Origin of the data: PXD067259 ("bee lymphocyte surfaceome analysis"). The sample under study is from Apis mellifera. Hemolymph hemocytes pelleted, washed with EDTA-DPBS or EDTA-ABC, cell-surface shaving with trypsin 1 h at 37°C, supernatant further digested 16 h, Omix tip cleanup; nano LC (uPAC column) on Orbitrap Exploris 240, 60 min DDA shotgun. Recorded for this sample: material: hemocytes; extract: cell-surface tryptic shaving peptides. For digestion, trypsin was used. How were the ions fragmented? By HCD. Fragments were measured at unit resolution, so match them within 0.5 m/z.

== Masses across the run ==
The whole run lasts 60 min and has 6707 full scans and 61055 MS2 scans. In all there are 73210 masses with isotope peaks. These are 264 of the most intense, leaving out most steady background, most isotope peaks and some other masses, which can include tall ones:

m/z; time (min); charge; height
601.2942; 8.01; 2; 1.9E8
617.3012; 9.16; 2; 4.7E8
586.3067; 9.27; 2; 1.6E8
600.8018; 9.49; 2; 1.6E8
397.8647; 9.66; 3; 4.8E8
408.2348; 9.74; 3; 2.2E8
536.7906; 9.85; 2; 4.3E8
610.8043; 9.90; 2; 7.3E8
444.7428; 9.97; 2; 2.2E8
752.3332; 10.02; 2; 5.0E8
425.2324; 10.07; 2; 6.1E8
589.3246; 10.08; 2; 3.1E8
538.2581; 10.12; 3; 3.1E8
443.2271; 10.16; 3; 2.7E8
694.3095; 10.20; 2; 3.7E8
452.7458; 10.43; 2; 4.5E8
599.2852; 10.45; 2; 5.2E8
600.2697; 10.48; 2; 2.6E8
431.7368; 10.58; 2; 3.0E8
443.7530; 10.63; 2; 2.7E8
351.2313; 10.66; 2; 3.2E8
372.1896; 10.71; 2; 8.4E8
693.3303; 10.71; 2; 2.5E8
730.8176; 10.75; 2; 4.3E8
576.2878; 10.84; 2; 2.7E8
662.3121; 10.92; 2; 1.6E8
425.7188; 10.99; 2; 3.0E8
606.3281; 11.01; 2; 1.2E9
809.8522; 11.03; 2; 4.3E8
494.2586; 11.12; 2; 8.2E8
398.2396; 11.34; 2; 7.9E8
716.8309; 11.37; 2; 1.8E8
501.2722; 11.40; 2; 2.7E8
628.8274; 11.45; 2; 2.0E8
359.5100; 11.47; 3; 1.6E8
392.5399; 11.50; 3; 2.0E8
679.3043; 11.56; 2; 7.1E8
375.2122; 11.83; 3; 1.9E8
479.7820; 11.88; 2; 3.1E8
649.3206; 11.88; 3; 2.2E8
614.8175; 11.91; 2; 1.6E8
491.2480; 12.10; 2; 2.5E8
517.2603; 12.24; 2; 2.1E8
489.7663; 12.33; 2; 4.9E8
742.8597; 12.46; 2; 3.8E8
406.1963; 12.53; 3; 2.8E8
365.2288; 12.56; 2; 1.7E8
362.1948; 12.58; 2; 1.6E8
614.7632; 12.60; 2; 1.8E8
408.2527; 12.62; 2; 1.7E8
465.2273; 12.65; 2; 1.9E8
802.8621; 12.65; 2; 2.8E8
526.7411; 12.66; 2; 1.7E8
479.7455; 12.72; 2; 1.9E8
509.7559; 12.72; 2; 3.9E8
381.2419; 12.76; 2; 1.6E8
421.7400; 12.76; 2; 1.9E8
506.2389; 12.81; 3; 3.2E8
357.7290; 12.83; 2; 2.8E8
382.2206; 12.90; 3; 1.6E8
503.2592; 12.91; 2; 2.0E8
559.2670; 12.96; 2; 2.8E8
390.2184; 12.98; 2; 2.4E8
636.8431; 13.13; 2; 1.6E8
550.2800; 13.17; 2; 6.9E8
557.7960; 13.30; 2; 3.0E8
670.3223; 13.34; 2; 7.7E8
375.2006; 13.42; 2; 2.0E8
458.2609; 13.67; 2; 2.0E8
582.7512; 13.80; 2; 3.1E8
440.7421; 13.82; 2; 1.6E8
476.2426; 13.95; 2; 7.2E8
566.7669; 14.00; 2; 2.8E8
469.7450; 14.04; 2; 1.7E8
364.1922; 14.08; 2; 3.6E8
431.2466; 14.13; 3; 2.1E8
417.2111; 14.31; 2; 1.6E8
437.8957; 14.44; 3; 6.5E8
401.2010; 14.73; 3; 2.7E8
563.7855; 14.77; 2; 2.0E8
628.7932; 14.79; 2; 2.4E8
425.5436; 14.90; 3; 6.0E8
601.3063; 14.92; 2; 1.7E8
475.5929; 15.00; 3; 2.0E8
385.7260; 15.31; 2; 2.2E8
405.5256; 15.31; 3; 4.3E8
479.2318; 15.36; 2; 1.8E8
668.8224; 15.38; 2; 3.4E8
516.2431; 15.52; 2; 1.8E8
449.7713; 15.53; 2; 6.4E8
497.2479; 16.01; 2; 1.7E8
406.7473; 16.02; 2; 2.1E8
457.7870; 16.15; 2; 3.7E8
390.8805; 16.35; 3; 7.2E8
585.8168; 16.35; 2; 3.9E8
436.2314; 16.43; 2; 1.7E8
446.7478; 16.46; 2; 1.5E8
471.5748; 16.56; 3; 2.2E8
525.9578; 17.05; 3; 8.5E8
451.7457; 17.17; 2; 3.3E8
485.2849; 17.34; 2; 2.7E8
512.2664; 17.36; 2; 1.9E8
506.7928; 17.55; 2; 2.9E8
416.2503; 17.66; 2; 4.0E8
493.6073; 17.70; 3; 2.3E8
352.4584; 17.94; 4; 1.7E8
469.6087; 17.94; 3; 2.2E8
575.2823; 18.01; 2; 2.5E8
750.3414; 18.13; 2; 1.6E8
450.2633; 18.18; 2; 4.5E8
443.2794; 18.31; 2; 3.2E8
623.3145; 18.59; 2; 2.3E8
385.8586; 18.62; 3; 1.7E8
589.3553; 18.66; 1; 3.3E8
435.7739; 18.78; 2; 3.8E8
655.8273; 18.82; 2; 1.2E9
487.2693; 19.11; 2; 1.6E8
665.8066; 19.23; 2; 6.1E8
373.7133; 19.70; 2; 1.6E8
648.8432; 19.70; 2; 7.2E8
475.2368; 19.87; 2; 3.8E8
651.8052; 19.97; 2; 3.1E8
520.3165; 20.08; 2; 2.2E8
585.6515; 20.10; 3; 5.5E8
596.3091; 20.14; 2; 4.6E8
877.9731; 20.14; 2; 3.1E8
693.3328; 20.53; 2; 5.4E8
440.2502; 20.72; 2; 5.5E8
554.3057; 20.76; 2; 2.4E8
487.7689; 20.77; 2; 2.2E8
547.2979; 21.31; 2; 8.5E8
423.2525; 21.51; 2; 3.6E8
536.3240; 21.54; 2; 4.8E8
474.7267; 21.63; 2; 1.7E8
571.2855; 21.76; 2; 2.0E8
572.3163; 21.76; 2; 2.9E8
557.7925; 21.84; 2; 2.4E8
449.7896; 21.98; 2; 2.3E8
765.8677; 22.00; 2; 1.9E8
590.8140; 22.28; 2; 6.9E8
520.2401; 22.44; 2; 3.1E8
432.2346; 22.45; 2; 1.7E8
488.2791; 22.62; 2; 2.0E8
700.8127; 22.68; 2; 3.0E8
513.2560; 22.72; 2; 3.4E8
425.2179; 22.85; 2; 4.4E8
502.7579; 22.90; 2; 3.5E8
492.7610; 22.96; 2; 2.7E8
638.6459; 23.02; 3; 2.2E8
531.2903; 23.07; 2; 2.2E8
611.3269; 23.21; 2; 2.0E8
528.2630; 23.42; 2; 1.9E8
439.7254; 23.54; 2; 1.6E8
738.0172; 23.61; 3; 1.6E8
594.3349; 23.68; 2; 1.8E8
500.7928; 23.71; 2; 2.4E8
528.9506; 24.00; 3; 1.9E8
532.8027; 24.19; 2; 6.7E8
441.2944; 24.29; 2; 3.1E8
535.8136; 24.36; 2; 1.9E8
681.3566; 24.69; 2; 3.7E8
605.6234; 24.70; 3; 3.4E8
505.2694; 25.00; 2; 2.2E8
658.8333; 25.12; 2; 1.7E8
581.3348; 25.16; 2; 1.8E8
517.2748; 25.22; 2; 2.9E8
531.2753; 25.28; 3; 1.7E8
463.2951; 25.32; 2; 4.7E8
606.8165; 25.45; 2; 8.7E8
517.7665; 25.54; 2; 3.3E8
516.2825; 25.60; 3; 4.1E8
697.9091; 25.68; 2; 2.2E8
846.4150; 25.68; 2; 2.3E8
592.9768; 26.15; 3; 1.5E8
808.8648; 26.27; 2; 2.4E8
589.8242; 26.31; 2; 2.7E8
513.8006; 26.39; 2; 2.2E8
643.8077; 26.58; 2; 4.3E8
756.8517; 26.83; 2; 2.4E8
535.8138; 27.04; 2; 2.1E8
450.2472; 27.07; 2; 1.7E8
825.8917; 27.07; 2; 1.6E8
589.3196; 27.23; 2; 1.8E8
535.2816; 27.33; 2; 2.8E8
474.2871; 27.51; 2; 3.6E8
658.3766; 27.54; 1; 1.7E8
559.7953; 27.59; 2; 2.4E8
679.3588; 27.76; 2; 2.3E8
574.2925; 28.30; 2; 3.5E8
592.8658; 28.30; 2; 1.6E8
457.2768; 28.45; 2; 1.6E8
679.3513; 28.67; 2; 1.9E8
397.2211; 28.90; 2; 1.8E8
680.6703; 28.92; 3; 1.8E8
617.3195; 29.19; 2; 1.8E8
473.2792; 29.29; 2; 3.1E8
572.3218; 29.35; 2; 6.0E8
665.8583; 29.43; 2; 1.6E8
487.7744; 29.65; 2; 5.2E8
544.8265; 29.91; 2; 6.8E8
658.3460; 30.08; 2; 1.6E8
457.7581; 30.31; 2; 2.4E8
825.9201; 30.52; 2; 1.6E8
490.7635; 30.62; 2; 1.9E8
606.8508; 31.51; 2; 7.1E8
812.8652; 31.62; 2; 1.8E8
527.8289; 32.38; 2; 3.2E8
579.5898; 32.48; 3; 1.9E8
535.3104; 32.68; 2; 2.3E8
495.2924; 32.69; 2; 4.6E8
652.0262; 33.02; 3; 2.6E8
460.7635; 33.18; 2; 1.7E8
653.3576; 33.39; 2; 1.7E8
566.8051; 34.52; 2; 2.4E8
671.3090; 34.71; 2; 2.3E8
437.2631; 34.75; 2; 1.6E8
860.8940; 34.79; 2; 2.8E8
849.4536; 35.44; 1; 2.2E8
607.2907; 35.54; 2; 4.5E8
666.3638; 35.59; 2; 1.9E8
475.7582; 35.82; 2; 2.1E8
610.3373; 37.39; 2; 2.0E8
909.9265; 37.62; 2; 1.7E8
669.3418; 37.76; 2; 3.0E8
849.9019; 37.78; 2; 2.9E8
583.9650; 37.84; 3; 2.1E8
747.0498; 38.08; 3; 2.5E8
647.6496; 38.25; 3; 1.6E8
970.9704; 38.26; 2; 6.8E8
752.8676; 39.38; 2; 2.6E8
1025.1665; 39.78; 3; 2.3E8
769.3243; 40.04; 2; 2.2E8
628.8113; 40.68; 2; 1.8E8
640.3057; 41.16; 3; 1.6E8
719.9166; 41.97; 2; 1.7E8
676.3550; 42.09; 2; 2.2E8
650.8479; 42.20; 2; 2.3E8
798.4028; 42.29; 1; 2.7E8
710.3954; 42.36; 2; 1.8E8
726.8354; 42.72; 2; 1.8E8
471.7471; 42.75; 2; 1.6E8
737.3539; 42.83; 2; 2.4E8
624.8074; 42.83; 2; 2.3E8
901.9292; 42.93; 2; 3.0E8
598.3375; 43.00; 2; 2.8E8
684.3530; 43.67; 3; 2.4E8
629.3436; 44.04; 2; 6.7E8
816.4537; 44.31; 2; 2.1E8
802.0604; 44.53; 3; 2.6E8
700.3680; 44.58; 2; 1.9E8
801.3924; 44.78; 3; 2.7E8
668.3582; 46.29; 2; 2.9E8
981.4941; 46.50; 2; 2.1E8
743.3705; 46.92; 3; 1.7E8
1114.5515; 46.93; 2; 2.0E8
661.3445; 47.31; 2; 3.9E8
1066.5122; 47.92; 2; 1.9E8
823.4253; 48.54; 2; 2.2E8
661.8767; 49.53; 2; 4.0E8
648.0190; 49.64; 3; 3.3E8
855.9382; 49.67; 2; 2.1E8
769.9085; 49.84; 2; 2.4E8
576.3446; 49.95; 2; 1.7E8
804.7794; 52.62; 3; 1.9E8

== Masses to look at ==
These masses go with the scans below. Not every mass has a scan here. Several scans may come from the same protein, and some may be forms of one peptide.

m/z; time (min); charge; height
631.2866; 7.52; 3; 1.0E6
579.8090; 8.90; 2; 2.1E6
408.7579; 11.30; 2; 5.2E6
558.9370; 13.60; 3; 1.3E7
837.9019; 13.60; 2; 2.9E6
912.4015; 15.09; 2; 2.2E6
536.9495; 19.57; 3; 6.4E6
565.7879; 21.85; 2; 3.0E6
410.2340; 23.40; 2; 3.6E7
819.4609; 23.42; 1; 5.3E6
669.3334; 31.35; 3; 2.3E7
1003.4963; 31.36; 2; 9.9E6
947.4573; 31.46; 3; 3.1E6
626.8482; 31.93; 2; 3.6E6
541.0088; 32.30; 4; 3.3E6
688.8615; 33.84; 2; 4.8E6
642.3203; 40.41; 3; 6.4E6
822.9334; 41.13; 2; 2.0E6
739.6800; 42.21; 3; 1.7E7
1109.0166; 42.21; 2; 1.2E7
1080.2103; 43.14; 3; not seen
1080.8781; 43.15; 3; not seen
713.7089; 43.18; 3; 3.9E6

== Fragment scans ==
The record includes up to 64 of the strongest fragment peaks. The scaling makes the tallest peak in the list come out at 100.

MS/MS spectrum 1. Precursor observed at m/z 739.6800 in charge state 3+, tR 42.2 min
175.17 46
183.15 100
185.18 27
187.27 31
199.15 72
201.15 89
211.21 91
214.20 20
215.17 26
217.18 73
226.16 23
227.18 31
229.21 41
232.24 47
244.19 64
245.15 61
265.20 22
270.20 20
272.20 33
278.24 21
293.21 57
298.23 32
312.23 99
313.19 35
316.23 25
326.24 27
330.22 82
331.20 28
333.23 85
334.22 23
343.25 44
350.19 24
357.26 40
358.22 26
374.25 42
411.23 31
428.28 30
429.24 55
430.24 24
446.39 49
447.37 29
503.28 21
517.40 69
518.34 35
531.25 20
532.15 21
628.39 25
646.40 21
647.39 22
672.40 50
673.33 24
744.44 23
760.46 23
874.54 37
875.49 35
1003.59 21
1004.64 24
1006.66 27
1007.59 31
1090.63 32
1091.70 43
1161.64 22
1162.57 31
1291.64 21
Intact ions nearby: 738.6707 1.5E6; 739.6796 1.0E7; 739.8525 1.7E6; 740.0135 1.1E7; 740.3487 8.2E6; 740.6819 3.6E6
Peak identities:
175.17 → y1
183.15 → b2-H2O
201.15 → b2
214.20 → y2-H2O
215.17 → y2-NH3 or b4++
232.24 → y2
312.23 → b3-H2O
316.23 → y3-NH3
330.22 → b3
333.23 → y3
411.23 → b4-H2O
428.28 → y4-H2O
429.24 → b4
446.39 → y4
517.40 → y5
628.39 → y6-H2O
646.40 → y6
672.40 → b6 or b13++
760.46 → y7
874.54 → y8
1003.59 → y9
1090.63 → y10
1161.64 → y11
Suggested sequence: (ac)-ASEVNEIAAEASENNEAITGR
Conf.: high, 99%
Source protein: Minor histocompatibility antigen H13 (409870, A0A7M7H0N1)

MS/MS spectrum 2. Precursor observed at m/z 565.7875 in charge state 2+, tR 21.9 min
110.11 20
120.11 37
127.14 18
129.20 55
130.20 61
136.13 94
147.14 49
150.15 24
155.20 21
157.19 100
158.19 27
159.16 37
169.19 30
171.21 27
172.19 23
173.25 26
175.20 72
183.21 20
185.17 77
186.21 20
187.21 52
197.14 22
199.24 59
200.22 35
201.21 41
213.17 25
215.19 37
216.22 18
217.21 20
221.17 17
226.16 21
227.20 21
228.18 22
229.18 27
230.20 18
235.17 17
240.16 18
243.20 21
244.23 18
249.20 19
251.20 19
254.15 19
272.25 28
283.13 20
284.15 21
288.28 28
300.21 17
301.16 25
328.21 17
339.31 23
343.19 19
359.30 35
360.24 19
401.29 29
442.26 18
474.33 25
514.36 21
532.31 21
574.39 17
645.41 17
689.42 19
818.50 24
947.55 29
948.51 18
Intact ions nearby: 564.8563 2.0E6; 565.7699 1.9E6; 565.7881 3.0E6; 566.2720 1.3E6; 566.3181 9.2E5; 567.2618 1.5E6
Peak identities:
157.19 → a2
175.20 → y1
185.17 → b2
288.28 → y2
359.30 → y3
474.33 → y4
Suggested sequence: ALEEDVDALR
Conf.: fairly high, 90%
Source protein: Kinesin-like protein (LOC411769, A0A7M7R836)

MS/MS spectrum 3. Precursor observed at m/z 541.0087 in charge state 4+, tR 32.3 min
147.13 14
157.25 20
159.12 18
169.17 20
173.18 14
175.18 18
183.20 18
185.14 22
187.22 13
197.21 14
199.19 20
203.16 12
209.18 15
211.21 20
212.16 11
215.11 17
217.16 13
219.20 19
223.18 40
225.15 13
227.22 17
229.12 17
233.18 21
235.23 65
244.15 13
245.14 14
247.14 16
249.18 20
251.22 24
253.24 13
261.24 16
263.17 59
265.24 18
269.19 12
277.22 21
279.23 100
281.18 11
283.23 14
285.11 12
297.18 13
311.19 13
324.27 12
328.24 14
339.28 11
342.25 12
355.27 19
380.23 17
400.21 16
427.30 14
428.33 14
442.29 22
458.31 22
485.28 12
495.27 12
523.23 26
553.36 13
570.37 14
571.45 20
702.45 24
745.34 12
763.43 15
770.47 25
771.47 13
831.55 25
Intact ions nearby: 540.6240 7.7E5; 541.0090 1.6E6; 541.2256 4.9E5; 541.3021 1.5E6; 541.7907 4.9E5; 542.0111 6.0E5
Peak identities: none made
Suggested sequence: not identified

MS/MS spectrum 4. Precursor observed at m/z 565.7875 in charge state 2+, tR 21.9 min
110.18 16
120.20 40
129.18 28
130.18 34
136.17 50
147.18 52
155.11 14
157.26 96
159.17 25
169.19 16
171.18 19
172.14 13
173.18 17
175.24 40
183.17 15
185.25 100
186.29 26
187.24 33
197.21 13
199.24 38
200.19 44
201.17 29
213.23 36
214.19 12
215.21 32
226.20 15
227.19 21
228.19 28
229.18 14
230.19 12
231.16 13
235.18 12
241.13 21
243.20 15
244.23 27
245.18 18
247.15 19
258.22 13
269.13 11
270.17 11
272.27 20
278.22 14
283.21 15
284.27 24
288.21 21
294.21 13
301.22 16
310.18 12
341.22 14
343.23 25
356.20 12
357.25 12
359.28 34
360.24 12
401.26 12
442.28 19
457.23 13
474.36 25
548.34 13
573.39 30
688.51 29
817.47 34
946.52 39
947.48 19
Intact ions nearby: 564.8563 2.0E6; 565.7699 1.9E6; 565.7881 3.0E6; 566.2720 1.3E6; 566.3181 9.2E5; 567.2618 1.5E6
The same precursor as scan 2 and at about the same time. The peaks in common include that scan's b2, y1, y2, y3 and y4.
Peak identities:
157.26 → a2 or y1-H2O
175.24 → y1
185.25 → b2
288.21 → y2
359.28 → y3
474.36 → y4
573.39 → y5
688.51 → y6
817.47 → y7
946.52 → y8
947.48 → y8 isotope
Suggested sequence: ALEEDVDALR
Conf.: high, 99%
Source protein: Kinesin-like protein (LOC411769, A0A7M7R836)

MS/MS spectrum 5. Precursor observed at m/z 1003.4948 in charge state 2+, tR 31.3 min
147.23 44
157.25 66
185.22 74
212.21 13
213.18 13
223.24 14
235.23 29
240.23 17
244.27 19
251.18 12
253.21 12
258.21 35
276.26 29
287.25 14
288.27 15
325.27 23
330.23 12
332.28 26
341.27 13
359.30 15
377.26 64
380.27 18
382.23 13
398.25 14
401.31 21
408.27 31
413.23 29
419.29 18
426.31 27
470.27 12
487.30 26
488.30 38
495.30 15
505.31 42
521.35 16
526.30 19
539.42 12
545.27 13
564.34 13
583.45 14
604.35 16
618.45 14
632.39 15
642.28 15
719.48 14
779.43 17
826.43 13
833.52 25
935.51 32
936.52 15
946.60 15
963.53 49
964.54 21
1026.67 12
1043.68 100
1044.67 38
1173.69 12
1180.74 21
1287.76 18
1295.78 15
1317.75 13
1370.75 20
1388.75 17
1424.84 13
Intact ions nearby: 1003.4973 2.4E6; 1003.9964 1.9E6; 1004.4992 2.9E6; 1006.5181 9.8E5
Peak identities:
147.23 → y1
157.25 → a2
185.22 → b2
258.21 → y2-H2O
276.26 → y2
332.28 → b3
359.30 → y3-H2O
377.26 → y3
401.31 → b4-H2O
419.29 → b4
487.30 → y4-H2O
488.30 → y4-NH3
505.31 → y4
564.34 → b5-H2O
618.45 → y5
719.48 → y6
826.43 → b7
833.52 → y7
946.60 → y8
963.53 → b8
964.54 → b8 isotope
1026.67 → y9-NH3
1043.68 → y9
1044.67 → y9 isotope
1173.69 → b10
1180.74 → y10
1287.76 → b11
1295.78 → y11
1370.75 → b12-H2O
1388.75 → b12
1424.84 → y12
Suggested sequence: ALFSYEDHPINTIQTEK
Conf.: high, 99%
Source protein: Minor histocompatibility antigen H13 (409870, A0A7M7H0N1)

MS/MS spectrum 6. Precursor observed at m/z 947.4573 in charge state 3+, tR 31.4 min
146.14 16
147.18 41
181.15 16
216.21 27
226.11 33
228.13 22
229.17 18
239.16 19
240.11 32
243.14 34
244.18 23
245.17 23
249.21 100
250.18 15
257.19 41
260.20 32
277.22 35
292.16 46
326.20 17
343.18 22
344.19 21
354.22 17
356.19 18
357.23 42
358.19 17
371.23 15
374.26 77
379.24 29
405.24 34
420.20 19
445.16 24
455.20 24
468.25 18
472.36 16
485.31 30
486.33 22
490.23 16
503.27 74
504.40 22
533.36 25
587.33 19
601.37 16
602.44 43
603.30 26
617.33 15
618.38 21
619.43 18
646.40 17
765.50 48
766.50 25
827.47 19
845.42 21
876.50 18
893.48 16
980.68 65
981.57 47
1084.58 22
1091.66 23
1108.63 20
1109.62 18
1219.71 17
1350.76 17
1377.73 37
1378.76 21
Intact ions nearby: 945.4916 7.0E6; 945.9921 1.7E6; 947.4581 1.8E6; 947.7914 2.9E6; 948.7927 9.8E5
Peak identities:
147.18 → y1
249.21 → a2
260.20 → y2
277.22 → b2
357.23 → y3-NH3
374.26 → y3
405.24 → b3
485.31 → y4-H2O
503.27 → y4
504.40 → y4 isotope
533.36 → b4
602.44 → y5
618.38 → a5
646.40 → b5
765.50 → y6
766.50 → y6 isotope
876.50 → b7
893.48 → y7
980.68 → y8
981.57 → y8 isotope
1091.66 → y9-NH3 or a9
1108.63 → y9
1109.62 → y9 isotope
1219.71 → y10-NH3
1350.76 → y11
1377.73 → b11
1378.76 → b11 isotope
Suggested sequence: LYQQLDDKDEEINQQSQYVENLK
Conf.: high, 99%
Source protein: Kinesin-like protein (LOC411769, A0A7M7R836)

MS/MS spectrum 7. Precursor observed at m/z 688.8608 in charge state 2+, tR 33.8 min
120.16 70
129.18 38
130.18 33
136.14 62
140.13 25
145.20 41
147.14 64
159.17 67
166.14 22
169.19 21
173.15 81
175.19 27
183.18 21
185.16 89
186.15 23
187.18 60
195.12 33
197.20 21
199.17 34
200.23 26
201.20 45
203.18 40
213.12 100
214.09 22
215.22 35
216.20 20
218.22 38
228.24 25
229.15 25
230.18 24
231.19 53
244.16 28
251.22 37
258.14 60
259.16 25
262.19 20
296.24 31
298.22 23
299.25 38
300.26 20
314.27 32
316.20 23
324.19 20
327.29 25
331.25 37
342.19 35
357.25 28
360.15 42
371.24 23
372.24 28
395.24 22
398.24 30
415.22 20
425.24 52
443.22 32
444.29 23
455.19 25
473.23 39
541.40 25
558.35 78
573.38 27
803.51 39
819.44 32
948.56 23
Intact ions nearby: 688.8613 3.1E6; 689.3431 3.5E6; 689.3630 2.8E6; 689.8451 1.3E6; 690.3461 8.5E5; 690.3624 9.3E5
Peak identities:
129.18 → y1-H2O
147.14 → y1
203.18 → a2
213.12 → b2-H2O
218.22 → y2
231.19 → b2
331.25 → y3
342.19 → b3-H2O
360.15 → b3
443.22 → b4-H2O
573.38 → y5
803.51 → y7
Suggested sequence: ETETLTEELLAK
Conf.: high, 99%
Source protein: Kinesin-like protein (LOC411769, A0A7M7R836)

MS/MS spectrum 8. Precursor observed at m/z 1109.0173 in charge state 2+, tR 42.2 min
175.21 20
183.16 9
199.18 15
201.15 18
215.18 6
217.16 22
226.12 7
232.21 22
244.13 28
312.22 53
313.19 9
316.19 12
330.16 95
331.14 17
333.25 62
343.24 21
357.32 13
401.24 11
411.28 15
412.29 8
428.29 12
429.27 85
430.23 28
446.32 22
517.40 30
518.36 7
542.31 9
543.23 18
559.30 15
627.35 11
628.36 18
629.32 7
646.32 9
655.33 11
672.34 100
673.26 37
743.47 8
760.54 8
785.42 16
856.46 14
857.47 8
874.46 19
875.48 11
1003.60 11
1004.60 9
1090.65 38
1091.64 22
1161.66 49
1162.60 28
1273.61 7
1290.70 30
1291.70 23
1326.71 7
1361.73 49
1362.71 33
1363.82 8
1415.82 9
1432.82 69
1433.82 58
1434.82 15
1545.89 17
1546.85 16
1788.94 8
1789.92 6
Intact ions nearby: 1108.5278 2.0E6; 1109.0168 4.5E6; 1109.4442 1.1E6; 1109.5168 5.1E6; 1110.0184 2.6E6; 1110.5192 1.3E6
Same neutral mass as scan 1, at another charge and at about the same time. Recurring here: scan 1's y3, y4, y5, y7, y8, y9, y10 and y11.
Peak identities:
175.21 → y1
183.16 → b2-H2O
201.15 → b2
215.18 → y2-NH3
232.21 → y2
312.22 → b3-H2O
316.19 → y3-NH3
330.16 → b3
333.25 → y3
401.24 → a4
411.28 → b4-H2O
428.29 → y4-H2O
429.27 → b4
430.23 → b4 isotope
446.32 → y4
517.40 → y5
518.36 → y5 isotope
543.23 → b5
628.36 → y6-H2O
655.33 → b6-NH3
672.34 → b6
673.26 → b6 isotope
743.47 → y7-NH3
760.54 → y7
785.42 → b7
856.46 → b8
874.46 → y8
875.48 → y8 isotope
1003.60 → y9
1004.60 → y9 isotope
1090.65 → y10
1091.64 → y10 isotope
1161.66 → y11
1162.60 → y11 isotope
1273.61 → y12-NH3
1290.70 → y12
1291.70 → y12 isotope
1326.71 → b13-NH3
1361.73 → y13
1362.71 → y13 isotope
1432.82 → y14
1433.82 → y14 isotope
1545.89 → y15
1546.85 → y15 isotope
1788.94 → y17
1789.92 → y17 isotope
Suggested sequence: (ac)-ASEVNEIAAEASENNEAITGR
Conf.: high, 99%
Source protein: Minor histocompatibility antigen H13 (409870, A0A7M7H0N1)

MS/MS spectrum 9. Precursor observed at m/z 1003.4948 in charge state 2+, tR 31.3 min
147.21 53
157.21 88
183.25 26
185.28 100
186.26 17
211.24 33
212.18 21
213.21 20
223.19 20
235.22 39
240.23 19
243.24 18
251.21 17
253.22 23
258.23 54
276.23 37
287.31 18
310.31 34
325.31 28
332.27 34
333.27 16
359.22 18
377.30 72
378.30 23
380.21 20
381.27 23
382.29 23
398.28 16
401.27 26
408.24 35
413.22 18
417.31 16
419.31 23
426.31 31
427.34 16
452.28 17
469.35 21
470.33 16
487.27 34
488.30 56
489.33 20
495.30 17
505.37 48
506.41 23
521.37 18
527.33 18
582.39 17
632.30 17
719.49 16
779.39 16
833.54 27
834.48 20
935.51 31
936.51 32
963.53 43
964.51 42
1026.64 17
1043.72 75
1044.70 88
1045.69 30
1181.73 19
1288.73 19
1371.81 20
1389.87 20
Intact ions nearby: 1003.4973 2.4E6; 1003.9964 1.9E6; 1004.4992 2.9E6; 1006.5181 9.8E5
Same precursor as scan 5 and at about the same time. The peaks in common include scan 5's b8, y1, y2, y3, y4, y6, y7 and y9.
Peak identities:
147.21 → y1
157.21 → a2
185.28 → b2
258.23 → y2-H2O
276.23 → y2
332.27 → b3
359.22 → y3-H2O
377.30 → y3
378.30 → y3 isotope
401.27 → b4-H2O
419.31 → b4
488.30 → y4-NH3
489.33 → y4-NH3 isotope
505.37 → y4
582.39 → b5
719.49 → y6
833.54 → y7
963.53 → b8
1026.64 → y9-NH3
1043.72 → y9
1371.81 → b12-NH3
Suggested sequence: ALFSYEDHPINTIQTEK
Conf.: high, 99%
Source protein: Minor histocompatibility antigen H13 (409870, A0A7M7H0N1)

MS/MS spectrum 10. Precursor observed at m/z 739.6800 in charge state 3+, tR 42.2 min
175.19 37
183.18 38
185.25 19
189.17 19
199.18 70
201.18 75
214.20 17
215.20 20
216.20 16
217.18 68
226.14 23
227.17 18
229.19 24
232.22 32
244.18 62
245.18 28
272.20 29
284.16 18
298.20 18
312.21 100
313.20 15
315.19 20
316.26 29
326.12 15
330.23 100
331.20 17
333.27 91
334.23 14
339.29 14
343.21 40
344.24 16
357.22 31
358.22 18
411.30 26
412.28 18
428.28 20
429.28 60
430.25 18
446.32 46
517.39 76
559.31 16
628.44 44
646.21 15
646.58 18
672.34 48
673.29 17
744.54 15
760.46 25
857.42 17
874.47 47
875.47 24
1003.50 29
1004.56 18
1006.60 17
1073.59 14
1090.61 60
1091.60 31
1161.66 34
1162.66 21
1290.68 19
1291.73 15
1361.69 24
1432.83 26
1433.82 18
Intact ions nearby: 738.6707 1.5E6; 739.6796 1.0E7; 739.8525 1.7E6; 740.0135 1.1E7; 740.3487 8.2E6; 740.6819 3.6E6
Same precursor as scan 1 and at about the same time. Shared peaks include that scan's y3, y4, y5, y7, y8, y9, y10 and y11.
Peak identities:
175.19 → y1
183.18 → b2-H2O
201.18 → b2
214.20 → y2-H2O
215.20 → y2-NH3 or b4++
232.22 → y2
272.20 → b5++
312.21 → b3-H2O
316.26 → y3-NH3
330.23 → b3
333.27 → y3
411.30 → b4-H2O
429.28 → b4
430.25 → b4 isotope
446.32 → y4
517.39 → y5
628.44 → y6-H2O
646.21 → y12++
672.34 → b6 or b13++
760.46 → y7
857.42 → y8-NH3
874.47 → y8
875.47 → y8 isotope
1003.50 → y9
1004.56 → y9 isotope
1073.59 → y10-NH3
1090.61 → y10
1091.60 → y10 isotope
1161.66 → y11
1162.66 → y11 isotope
1290.68 → y12
1291.73 → y12 isotope
1361.69 → y13
1432.83 → y14
1433.82 → y14 isotope
Suggested sequence: (ac)-ASEVNEIAAEASENNEAITGR
Conf.: high, 99%
Source protein: Minor histocompatibility antigen H13 (409870, A0A7M7H0N1)

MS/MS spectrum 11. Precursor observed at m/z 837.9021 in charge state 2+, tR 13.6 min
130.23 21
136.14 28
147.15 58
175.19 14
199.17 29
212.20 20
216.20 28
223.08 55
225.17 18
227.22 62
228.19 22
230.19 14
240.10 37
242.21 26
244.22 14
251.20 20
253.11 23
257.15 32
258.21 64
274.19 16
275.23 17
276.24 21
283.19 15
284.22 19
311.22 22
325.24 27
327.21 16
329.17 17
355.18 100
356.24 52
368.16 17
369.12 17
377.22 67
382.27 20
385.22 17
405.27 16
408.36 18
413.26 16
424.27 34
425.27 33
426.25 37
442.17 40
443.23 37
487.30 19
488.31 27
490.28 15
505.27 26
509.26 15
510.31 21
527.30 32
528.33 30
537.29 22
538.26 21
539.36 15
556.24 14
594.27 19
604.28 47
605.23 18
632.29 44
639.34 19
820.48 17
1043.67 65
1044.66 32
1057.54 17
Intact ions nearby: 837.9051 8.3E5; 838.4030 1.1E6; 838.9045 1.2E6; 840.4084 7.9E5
Against scan 5, this peptide measures about 331.19 Da lighter. The peaks in common include that scan's y1, y2, y3, y4 and y9. Shifted by that mass: that scan's b8 to 632.29 (b5 here), b12 to 1057.54 (b9 here).
Peak identities:
136.14 → imm. Y
147.15 → y1
223.08 → a2
251.20 → b2
276.24 → y2
377.22 → y3
487.30 → y4-H2O
488.31 → y4-NH3
505.27 → y4
604.28 → a5
632.29 → b5
1043.67 → y9
1044.66 → y9 isotope
1057.54 → b9
Suggested sequence: SYEDHPINTIQTEK
Conf.: high, 99%
Source protein: Minor histocompatibility antigen H13 (409870, A0A7M7H0N1)

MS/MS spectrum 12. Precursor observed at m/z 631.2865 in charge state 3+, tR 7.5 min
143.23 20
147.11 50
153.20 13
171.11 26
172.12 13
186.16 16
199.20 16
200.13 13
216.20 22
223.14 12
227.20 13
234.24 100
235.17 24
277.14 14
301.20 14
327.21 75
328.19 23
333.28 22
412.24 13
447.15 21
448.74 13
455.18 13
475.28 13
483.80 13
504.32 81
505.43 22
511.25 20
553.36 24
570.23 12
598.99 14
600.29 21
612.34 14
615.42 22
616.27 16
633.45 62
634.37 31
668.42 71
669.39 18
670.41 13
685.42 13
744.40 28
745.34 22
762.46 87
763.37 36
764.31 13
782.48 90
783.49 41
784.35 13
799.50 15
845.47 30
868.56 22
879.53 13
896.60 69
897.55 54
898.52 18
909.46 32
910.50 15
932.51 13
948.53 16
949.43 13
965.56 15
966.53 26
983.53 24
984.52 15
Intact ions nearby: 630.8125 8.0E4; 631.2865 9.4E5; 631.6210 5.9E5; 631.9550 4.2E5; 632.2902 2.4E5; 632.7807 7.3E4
Peak identities:
143.23 → a2
147.11 → y1
153.20 → b2-H2O
171.11 → b2
216.20 → y2-H2O
234.24 → y2
327.21 → b3
333.28 → y3
448.74 → b8++
455.18 → y8++
504.32 → y5
505.43 → y5 isotope
553.36 → b5
615.42 → y6-H2O
633.45 → y6
634.37 → y6 isotope
668.42 → b6
669.39 → b6 isotope
744.40 → y7-H2O
762.46 → y7
763.37 → y7 isotope
782.48 → b7
909.46 → y8
910.50 → y8 isotope
965.56 → b9-H2O
983.53 → b9
984.52 → b9 isotope
Suggested sequence: VARPEDNNSM(ox)EEGNVSK
Conf.: high, 99%
Source protein: RNA helicase (LOC552206, A0A7M7MW80)

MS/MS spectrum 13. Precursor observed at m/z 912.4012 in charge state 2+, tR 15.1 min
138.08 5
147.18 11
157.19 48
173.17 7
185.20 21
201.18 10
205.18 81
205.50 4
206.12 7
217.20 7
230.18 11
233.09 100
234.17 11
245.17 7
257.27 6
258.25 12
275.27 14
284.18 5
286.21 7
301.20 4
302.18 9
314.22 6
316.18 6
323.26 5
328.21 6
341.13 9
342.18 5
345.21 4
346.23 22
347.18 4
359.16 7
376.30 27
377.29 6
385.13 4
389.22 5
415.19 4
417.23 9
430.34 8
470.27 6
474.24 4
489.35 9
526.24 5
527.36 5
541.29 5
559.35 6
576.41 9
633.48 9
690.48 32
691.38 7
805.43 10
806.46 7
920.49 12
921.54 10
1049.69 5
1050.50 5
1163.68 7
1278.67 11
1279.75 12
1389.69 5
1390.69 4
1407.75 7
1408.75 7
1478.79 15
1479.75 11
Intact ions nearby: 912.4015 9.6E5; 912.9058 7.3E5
Peak identities:
147.18 → y1
205.18 → a2
233.09 → b2
257.27 → y2-H2O
258.25 → y2-NH3
275.27 → y2
328.21 → b3-H2O
346.23 → b3
359.16 → y3-NH3
376.30 → y3
377.29 → y3 isotope
389.22 → a4
417.23 → b4
489.35 → y4
559.35 → y5-NH3
576.41 → y5
633.48 → y6
690.48 → y7
691.38 → y7 isotope
805.43 → y8
806.46 → y8 isotope
920.49 → y9
1049.69 → y10
1163.68 → y11
1278.67 → y12
1389.69 → y13-H2O
1407.75 → y13
1408.75 → y13 isotope
1478.79 → y14
1479.75 → y14 isotope
Suggested sequence: TMIAEDNEDDGGSLTQK
Conf.: high, 99%
Source protein: Kinesin-like protein (LOC411769, A0A7M7R836)

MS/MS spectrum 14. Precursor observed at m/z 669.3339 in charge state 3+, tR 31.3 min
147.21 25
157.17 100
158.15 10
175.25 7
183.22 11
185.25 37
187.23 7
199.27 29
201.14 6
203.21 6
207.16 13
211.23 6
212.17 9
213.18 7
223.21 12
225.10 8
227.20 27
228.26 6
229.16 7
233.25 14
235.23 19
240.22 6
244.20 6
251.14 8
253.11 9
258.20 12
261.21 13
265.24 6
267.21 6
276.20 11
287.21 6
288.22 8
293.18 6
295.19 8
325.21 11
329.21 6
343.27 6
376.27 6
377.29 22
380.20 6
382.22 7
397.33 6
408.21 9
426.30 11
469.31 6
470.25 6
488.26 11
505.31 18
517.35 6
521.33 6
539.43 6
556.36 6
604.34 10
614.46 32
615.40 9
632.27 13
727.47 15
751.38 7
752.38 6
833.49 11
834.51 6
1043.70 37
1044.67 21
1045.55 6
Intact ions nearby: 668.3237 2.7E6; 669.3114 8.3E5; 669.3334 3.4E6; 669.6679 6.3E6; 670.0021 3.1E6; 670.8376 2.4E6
Same neutral mass as scan 5, in a different charge state and at about the same time. Recurring here: scan 5's b2, y1, y2, y3, y4, y7 and y9.
Peak identities:
147.21 → y1
157.17 → a2
185.25 → b2
258.20 → y2-H2O
276.20 → y2
377.29 → y3
488.26 → y4-NH3
505.31 → y4
751.38 → b13++
833.49 → y7
834.51 → y7 isotope
1043.70 → y9
1044.67 → y9 isotope
Suggested sequence: ALFSYEDHPINTIQTEK
Conf.: fairly high, 90%
Source protein: Minor histocompatibility antigen H13 (409870, A0A7M7H0N1)

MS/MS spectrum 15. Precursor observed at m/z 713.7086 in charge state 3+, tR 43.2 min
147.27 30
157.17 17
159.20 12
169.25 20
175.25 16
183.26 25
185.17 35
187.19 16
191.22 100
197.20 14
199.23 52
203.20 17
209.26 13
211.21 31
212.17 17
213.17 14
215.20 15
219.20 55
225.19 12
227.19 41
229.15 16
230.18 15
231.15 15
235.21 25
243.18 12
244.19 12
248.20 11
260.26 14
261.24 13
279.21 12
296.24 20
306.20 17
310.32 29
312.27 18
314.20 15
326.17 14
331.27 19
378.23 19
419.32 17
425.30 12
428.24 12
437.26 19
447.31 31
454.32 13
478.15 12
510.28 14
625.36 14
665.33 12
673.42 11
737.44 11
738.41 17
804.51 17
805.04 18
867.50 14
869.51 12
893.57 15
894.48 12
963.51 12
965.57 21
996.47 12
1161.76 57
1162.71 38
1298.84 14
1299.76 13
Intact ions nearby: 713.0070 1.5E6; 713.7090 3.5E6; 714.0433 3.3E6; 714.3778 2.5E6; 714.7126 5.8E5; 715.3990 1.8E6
Peak identities:
147.27 → y1
191.22 → a2
219.20 → b2
260.26 → y2
306.20 → b3
331.27 → y3
737.44 → y6
804.51 → y14++
965.57 → y8
1161.76 → y10
1162.71 → y10 isotope
1298.84 → y11
1299.76 → y11 isotope
Suggested sequence: AFSPEPIVHPVLDQYDAIK
Conf.: high, 99%
Source protein: ATP-dependent (S)-NAD(P)H-hydrate dehydratase (LOC550956, A0A7M7H0Z5)

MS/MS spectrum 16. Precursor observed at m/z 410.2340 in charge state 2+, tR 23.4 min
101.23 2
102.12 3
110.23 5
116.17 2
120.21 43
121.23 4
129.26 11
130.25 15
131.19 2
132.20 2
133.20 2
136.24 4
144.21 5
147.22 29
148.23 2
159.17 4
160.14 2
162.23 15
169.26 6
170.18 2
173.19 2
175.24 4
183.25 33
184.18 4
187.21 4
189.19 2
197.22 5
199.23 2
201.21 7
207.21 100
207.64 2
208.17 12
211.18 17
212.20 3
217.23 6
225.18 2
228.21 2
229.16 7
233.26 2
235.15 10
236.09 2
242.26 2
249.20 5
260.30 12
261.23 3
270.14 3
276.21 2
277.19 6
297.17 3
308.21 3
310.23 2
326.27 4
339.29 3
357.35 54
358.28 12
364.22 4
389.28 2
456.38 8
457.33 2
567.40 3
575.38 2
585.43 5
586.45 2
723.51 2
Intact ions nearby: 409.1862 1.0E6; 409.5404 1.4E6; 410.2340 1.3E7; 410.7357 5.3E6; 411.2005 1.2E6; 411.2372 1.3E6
Peak identities:
120.21 → imm. F
129.26 → y1-H2O
130.25 → y1-NH3
147.22 → y1
207.21 → a2
217.23 → b2-H2O
235.15 → b2
242.26 → y2-H2O
260.30 → y2
339.29 → y3-H2O
357.35 → y3
358.28 → y3 isotope
364.22 → b3
456.38 → y4
457.33 → y4 isotope
567.40 → y5-H2O
585.43 → y5
586.45 → y5 isotope
Suggested sequence: SFEVPIK
Conf.: high, 98%
Source protein: Minor histocompatibility antigen H13 (409870, A0A7M7H0N1)

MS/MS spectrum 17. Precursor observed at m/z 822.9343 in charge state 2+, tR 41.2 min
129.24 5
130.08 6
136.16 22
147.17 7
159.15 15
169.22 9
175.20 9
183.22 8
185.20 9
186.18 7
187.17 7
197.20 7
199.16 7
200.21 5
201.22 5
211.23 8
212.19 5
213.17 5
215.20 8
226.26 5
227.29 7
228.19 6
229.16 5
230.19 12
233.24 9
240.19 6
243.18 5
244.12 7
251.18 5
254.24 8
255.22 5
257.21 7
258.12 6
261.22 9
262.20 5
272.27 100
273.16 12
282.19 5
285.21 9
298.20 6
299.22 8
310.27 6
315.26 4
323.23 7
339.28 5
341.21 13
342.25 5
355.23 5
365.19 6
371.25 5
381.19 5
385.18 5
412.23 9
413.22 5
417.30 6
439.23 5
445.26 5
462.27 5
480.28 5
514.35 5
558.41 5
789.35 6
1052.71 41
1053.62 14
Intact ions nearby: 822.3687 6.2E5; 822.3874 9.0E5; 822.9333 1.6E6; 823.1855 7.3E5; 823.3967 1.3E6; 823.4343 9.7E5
Peak identities:
136.16 → imm. Y
159.15 → b2
175.20 → y1
230.19 → b3
254.24 → y2-H2O
272.27 → y2
365.19 → a4
462.27 → b5-H2O
480.28 → b5
1052.71 → y9
1053.62 → y9 isotope
Suggested sequence: TGAYSIPVLEQVDPR
Conf.: high, 99%
Source protein: RNA helicase (LOC552206, A0A7M7MW80)

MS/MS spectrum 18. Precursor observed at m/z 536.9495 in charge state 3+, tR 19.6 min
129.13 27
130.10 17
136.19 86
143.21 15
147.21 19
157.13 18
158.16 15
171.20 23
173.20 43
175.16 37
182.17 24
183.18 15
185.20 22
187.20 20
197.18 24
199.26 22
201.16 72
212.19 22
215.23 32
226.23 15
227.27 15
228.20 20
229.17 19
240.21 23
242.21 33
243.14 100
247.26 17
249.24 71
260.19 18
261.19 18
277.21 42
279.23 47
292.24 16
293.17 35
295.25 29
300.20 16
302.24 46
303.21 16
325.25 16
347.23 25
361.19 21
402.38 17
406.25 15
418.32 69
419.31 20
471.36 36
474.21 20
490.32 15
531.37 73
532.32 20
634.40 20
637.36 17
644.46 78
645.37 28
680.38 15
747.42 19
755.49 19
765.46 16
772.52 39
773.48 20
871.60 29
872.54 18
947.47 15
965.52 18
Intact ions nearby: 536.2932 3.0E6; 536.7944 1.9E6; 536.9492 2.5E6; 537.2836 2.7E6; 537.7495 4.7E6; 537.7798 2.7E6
Peak identities:
157.13 → y1-H2O
175.16 → y1
228.20 → y2-H2O
347.23 → y3
418.32 → y4
419.31 → y4 isotope
474.21 → b8-H2O++
490.32 → b4-H2O
531.37 → y5
532.32 → y5 isotope
637.36 → b5
644.46 → y6
645.37 → y6 isotope
747.42 → b6-H2O
755.49 → y7-H2O
765.46 → b6
947.47 → b8-H2O
965.52 → b8
Suggested sequence: EQIHEQAELIATAR
Conf.: high, 99%
Source protein: Kinesin-like protein (LOC411769, A0A7M7R836)

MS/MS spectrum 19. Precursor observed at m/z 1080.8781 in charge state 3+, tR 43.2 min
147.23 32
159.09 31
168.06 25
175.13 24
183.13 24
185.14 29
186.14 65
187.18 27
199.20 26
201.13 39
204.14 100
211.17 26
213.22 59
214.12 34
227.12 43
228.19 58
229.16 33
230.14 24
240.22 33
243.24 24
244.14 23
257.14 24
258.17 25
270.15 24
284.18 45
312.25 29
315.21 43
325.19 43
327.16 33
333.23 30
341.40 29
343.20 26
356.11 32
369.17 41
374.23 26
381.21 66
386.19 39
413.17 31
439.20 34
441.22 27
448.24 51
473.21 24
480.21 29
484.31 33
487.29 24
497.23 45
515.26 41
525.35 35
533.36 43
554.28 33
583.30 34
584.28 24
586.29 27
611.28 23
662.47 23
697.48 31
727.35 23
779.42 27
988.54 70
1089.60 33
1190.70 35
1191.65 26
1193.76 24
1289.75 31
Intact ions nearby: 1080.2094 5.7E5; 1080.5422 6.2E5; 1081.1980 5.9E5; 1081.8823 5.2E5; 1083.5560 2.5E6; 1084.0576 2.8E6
Peak identities:
147.23 → y1
168.06 → b2-H2O
186.14 → b2
204.14 → y2
258.17 → b5++ or y5-H2O++
315.21 → b3
333.23 → y3
487.29 → a5
497.23 → b5-H2O
515.26 → b5
533.36 → y5
988.54 → y9
1089.60 → y10
1190.70 → y11
1191.65 → y11 isotope
1289.75 → y12
Suggested sequence: QGETVKPEEQVNLVEGPDVTTPINMSIEGK as its M+2 isotope
Conf.: fairly high, 90%
Source protein: Kinesin-like protein (LOC411769, A0A7M7R836)

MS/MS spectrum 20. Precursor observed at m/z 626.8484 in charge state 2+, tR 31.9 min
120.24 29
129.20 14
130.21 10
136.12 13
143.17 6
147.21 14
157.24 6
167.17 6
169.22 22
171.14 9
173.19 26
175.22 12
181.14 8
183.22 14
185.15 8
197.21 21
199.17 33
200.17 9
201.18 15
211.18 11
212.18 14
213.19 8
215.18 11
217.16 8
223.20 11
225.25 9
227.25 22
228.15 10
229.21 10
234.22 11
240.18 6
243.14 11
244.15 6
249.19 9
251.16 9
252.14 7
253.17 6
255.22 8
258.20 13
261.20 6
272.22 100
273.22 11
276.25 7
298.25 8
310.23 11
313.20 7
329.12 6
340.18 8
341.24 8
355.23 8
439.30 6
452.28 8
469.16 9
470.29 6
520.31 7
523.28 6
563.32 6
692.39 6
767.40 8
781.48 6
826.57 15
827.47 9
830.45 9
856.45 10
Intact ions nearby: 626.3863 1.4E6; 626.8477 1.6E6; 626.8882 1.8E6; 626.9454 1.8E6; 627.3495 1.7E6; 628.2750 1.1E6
Peak identities:
157.24 → y1-H2O
173.19 → a2
175.22 → y1
183.22 → b2-H2O
201.18 → b2
255.22 → y2-NH3
272.22 → y2
298.25 → b3
767.40 → b7
856.45 → y7
Suggested sequence: SIPVLEQVDPR
Conf.: fairly high, 85%
Source protein: RNA helicase (LOC552206, A0A7M7MW80)

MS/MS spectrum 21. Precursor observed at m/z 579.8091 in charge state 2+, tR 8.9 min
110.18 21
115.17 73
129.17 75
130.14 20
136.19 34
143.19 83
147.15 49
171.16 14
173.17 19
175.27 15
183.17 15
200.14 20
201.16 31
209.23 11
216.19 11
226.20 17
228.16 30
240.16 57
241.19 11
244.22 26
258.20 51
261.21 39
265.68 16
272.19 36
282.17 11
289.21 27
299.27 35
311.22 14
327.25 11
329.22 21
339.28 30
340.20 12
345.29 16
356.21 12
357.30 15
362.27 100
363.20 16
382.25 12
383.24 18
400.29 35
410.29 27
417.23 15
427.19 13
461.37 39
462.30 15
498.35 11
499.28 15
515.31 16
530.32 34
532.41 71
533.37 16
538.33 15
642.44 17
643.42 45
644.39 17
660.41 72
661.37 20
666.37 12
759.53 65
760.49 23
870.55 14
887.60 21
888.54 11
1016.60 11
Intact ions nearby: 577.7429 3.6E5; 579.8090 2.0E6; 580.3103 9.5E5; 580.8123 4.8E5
Peak identities:
115.17 → a2
129.17 → y1-H2O
143.19 → b2
147.15 → y1
244.22 → a3 or y2-NH3
261.21 → y2
272.19 → b3
345.29 → y3-NH3
362.27 → y3
363.20 → y3 isotope
382.25 → b4-H2O
383.24 → b4-NH3
400.29 → b4
461.37 → y4
462.30 → y4 isotope
499.28 → b5
515.31 → y5-NH3
532.41 → y5
533.37 → y5 isotope
642.44 → y6-H2O
660.41 → y6
661.37 → y6 isotope
759.53 → y7
760.49 → y7 isotope
870.55 → y8-NH3 or a9
887.60 → y8
888.54 → y8 isotope
1016.60 → y9
Suggested sequence: AAEQVQAVTNK
Conf.: high, 99%
Source protein: Kinesin-like protein (LOC411769, A0A7M7R836)

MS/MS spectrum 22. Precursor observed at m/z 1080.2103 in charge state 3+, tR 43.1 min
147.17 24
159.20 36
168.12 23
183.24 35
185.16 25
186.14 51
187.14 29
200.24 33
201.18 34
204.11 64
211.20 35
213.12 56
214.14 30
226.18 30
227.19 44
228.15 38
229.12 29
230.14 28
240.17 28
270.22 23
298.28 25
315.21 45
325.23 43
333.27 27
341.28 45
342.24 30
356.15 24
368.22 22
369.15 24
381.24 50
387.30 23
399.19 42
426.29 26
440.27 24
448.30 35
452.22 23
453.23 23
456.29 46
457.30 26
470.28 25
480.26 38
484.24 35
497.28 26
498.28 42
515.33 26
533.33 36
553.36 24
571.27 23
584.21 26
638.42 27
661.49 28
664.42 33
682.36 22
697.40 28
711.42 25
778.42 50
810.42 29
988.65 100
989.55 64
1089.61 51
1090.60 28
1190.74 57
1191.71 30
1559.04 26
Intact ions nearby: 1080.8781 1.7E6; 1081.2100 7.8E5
Peak identities:
147.17 → y1
168.12 → b2-H2O
186.14 → b2
204.11 → y2
315.21 → b3
333.27 → y3
399.19 → b4-NH3
497.28 → b5-H2O
498.28 → b5-NH3
515.33 → b5
533.33 → y5
664.42 → y6
778.42 → y7
988.65 → y9
989.55 → y9 isotope
1089.61 → y10
1090.60 → y10 isotope
1190.74 → y11
1191.71 → y11 isotope
Suggested sequence: QGETVKPEEQVNLVEGPDVTTPINMSIEGK
Conf.: fairly high, 90%
Source protein: Kinesin-like protein (LOC411769, A0A7M7R836)

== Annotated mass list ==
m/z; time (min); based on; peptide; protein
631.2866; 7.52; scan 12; VARPEDNNSM(ox)EEGNVSK; RNA helicase (A0A7M7MW80)
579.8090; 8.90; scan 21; AAEQVQAVTNK; Kinesin-like protein (A0A7M7R836)
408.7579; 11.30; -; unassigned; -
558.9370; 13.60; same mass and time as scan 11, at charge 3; SYEDHPINTIQTEK; Minor histocompatibility antigen H13 (A0A7M7H0N1)
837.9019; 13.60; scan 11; SYEDHPINTIQTEK; Minor histocompatibility antigen H13 (A0A7M7H0N1)
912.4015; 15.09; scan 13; TMIAEDNEDDGGSLTQK; Kinesin-like protein (A0A7M7R836)
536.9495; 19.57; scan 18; EQIHEQAELIATAR; Kinesin-like protein (A0A7M7R836)
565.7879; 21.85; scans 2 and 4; ALEEDVDALR; Kinesin-like protein (A0A7M7R836)
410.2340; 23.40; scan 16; SFEVPIK; Minor histocompatibility antigen H13 (A0A7M7H0N1)
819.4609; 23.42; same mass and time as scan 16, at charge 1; SFEVPIK; Minor histocompatibility antigen H13 (A0A7M7H0N1)
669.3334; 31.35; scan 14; ALFSYEDHPINTIQTEK; Minor histocompatibility antigen H13 (A0A7M7H0N1)
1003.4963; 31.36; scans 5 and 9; ALFSYEDHPINTIQTEK; Minor histocompatibility antigen H13 (A0A7M7H0N1)
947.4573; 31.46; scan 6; LYQQLDDKDEEINQQSQYVENLK; Kinesin-like protein (A0A7M7R836)
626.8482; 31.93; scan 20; SIPVLEQVDPR; RNA helicase (A0A7M7MW80)
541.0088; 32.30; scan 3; unassigned; -
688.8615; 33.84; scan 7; ETETLTEELLAK; Kinesin-like protein (A0A7M7R836)
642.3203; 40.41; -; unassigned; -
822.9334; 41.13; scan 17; TGAYSIPVLEQVDPR; RNA helicase (A0A7M7MW80)
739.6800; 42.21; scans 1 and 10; (ac)-ASEVNEIAAEASENNEAITGR; Minor histocompatibility antigen H13 (A0A7M7H0N1)
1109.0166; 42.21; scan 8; (ac)-ASEVNEIAAEASENNEAITGR; Minor histocompatibility antigen H13 (A0A7M7H0N1)
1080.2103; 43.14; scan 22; QGETVKPEEQVNLVEGPDVTTPINMSIEGK; Kinesin-like protein (A0A7M7R836)
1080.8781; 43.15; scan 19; QGETVKPEEQVNLVEGPDVTTPINMSIEGK as its M+2 isotope; Kinesin-like protein (A0A7M7R836)
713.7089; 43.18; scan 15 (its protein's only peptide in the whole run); AFSPEPIVHPVLDQYDAIK; ATP-dependent (S)-NAD(P)H-hydrate dehydratase (A0A7M7H0Z5) (rests on one peptide)

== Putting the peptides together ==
- Scans 1, 5, 8, 9, 10, 11, 14 and 16: 4 peptides of Minor histocompatibility antigen H13 (409870, A0A7M7H0N1). These scans cover residues 2-22, 238-244 and 345-361 of its 373 residues.
- Scans 2, 4, 6, 7, 13, 18, 19, 21 and 22: 7 peptides of Kinesin-like protein (LOC411769, A0A7M7R836). These scans cover residues 382-411, 445-481, 532-543, 679-688, 696-706 and 835-851 of its 988 residues.
- Scans 12, 17 and 20: 3 peptides of RNA helicase (LOC552206, A0A7M7MW80). These scans cover residues 106-120 and 428-444 of its 444 residues.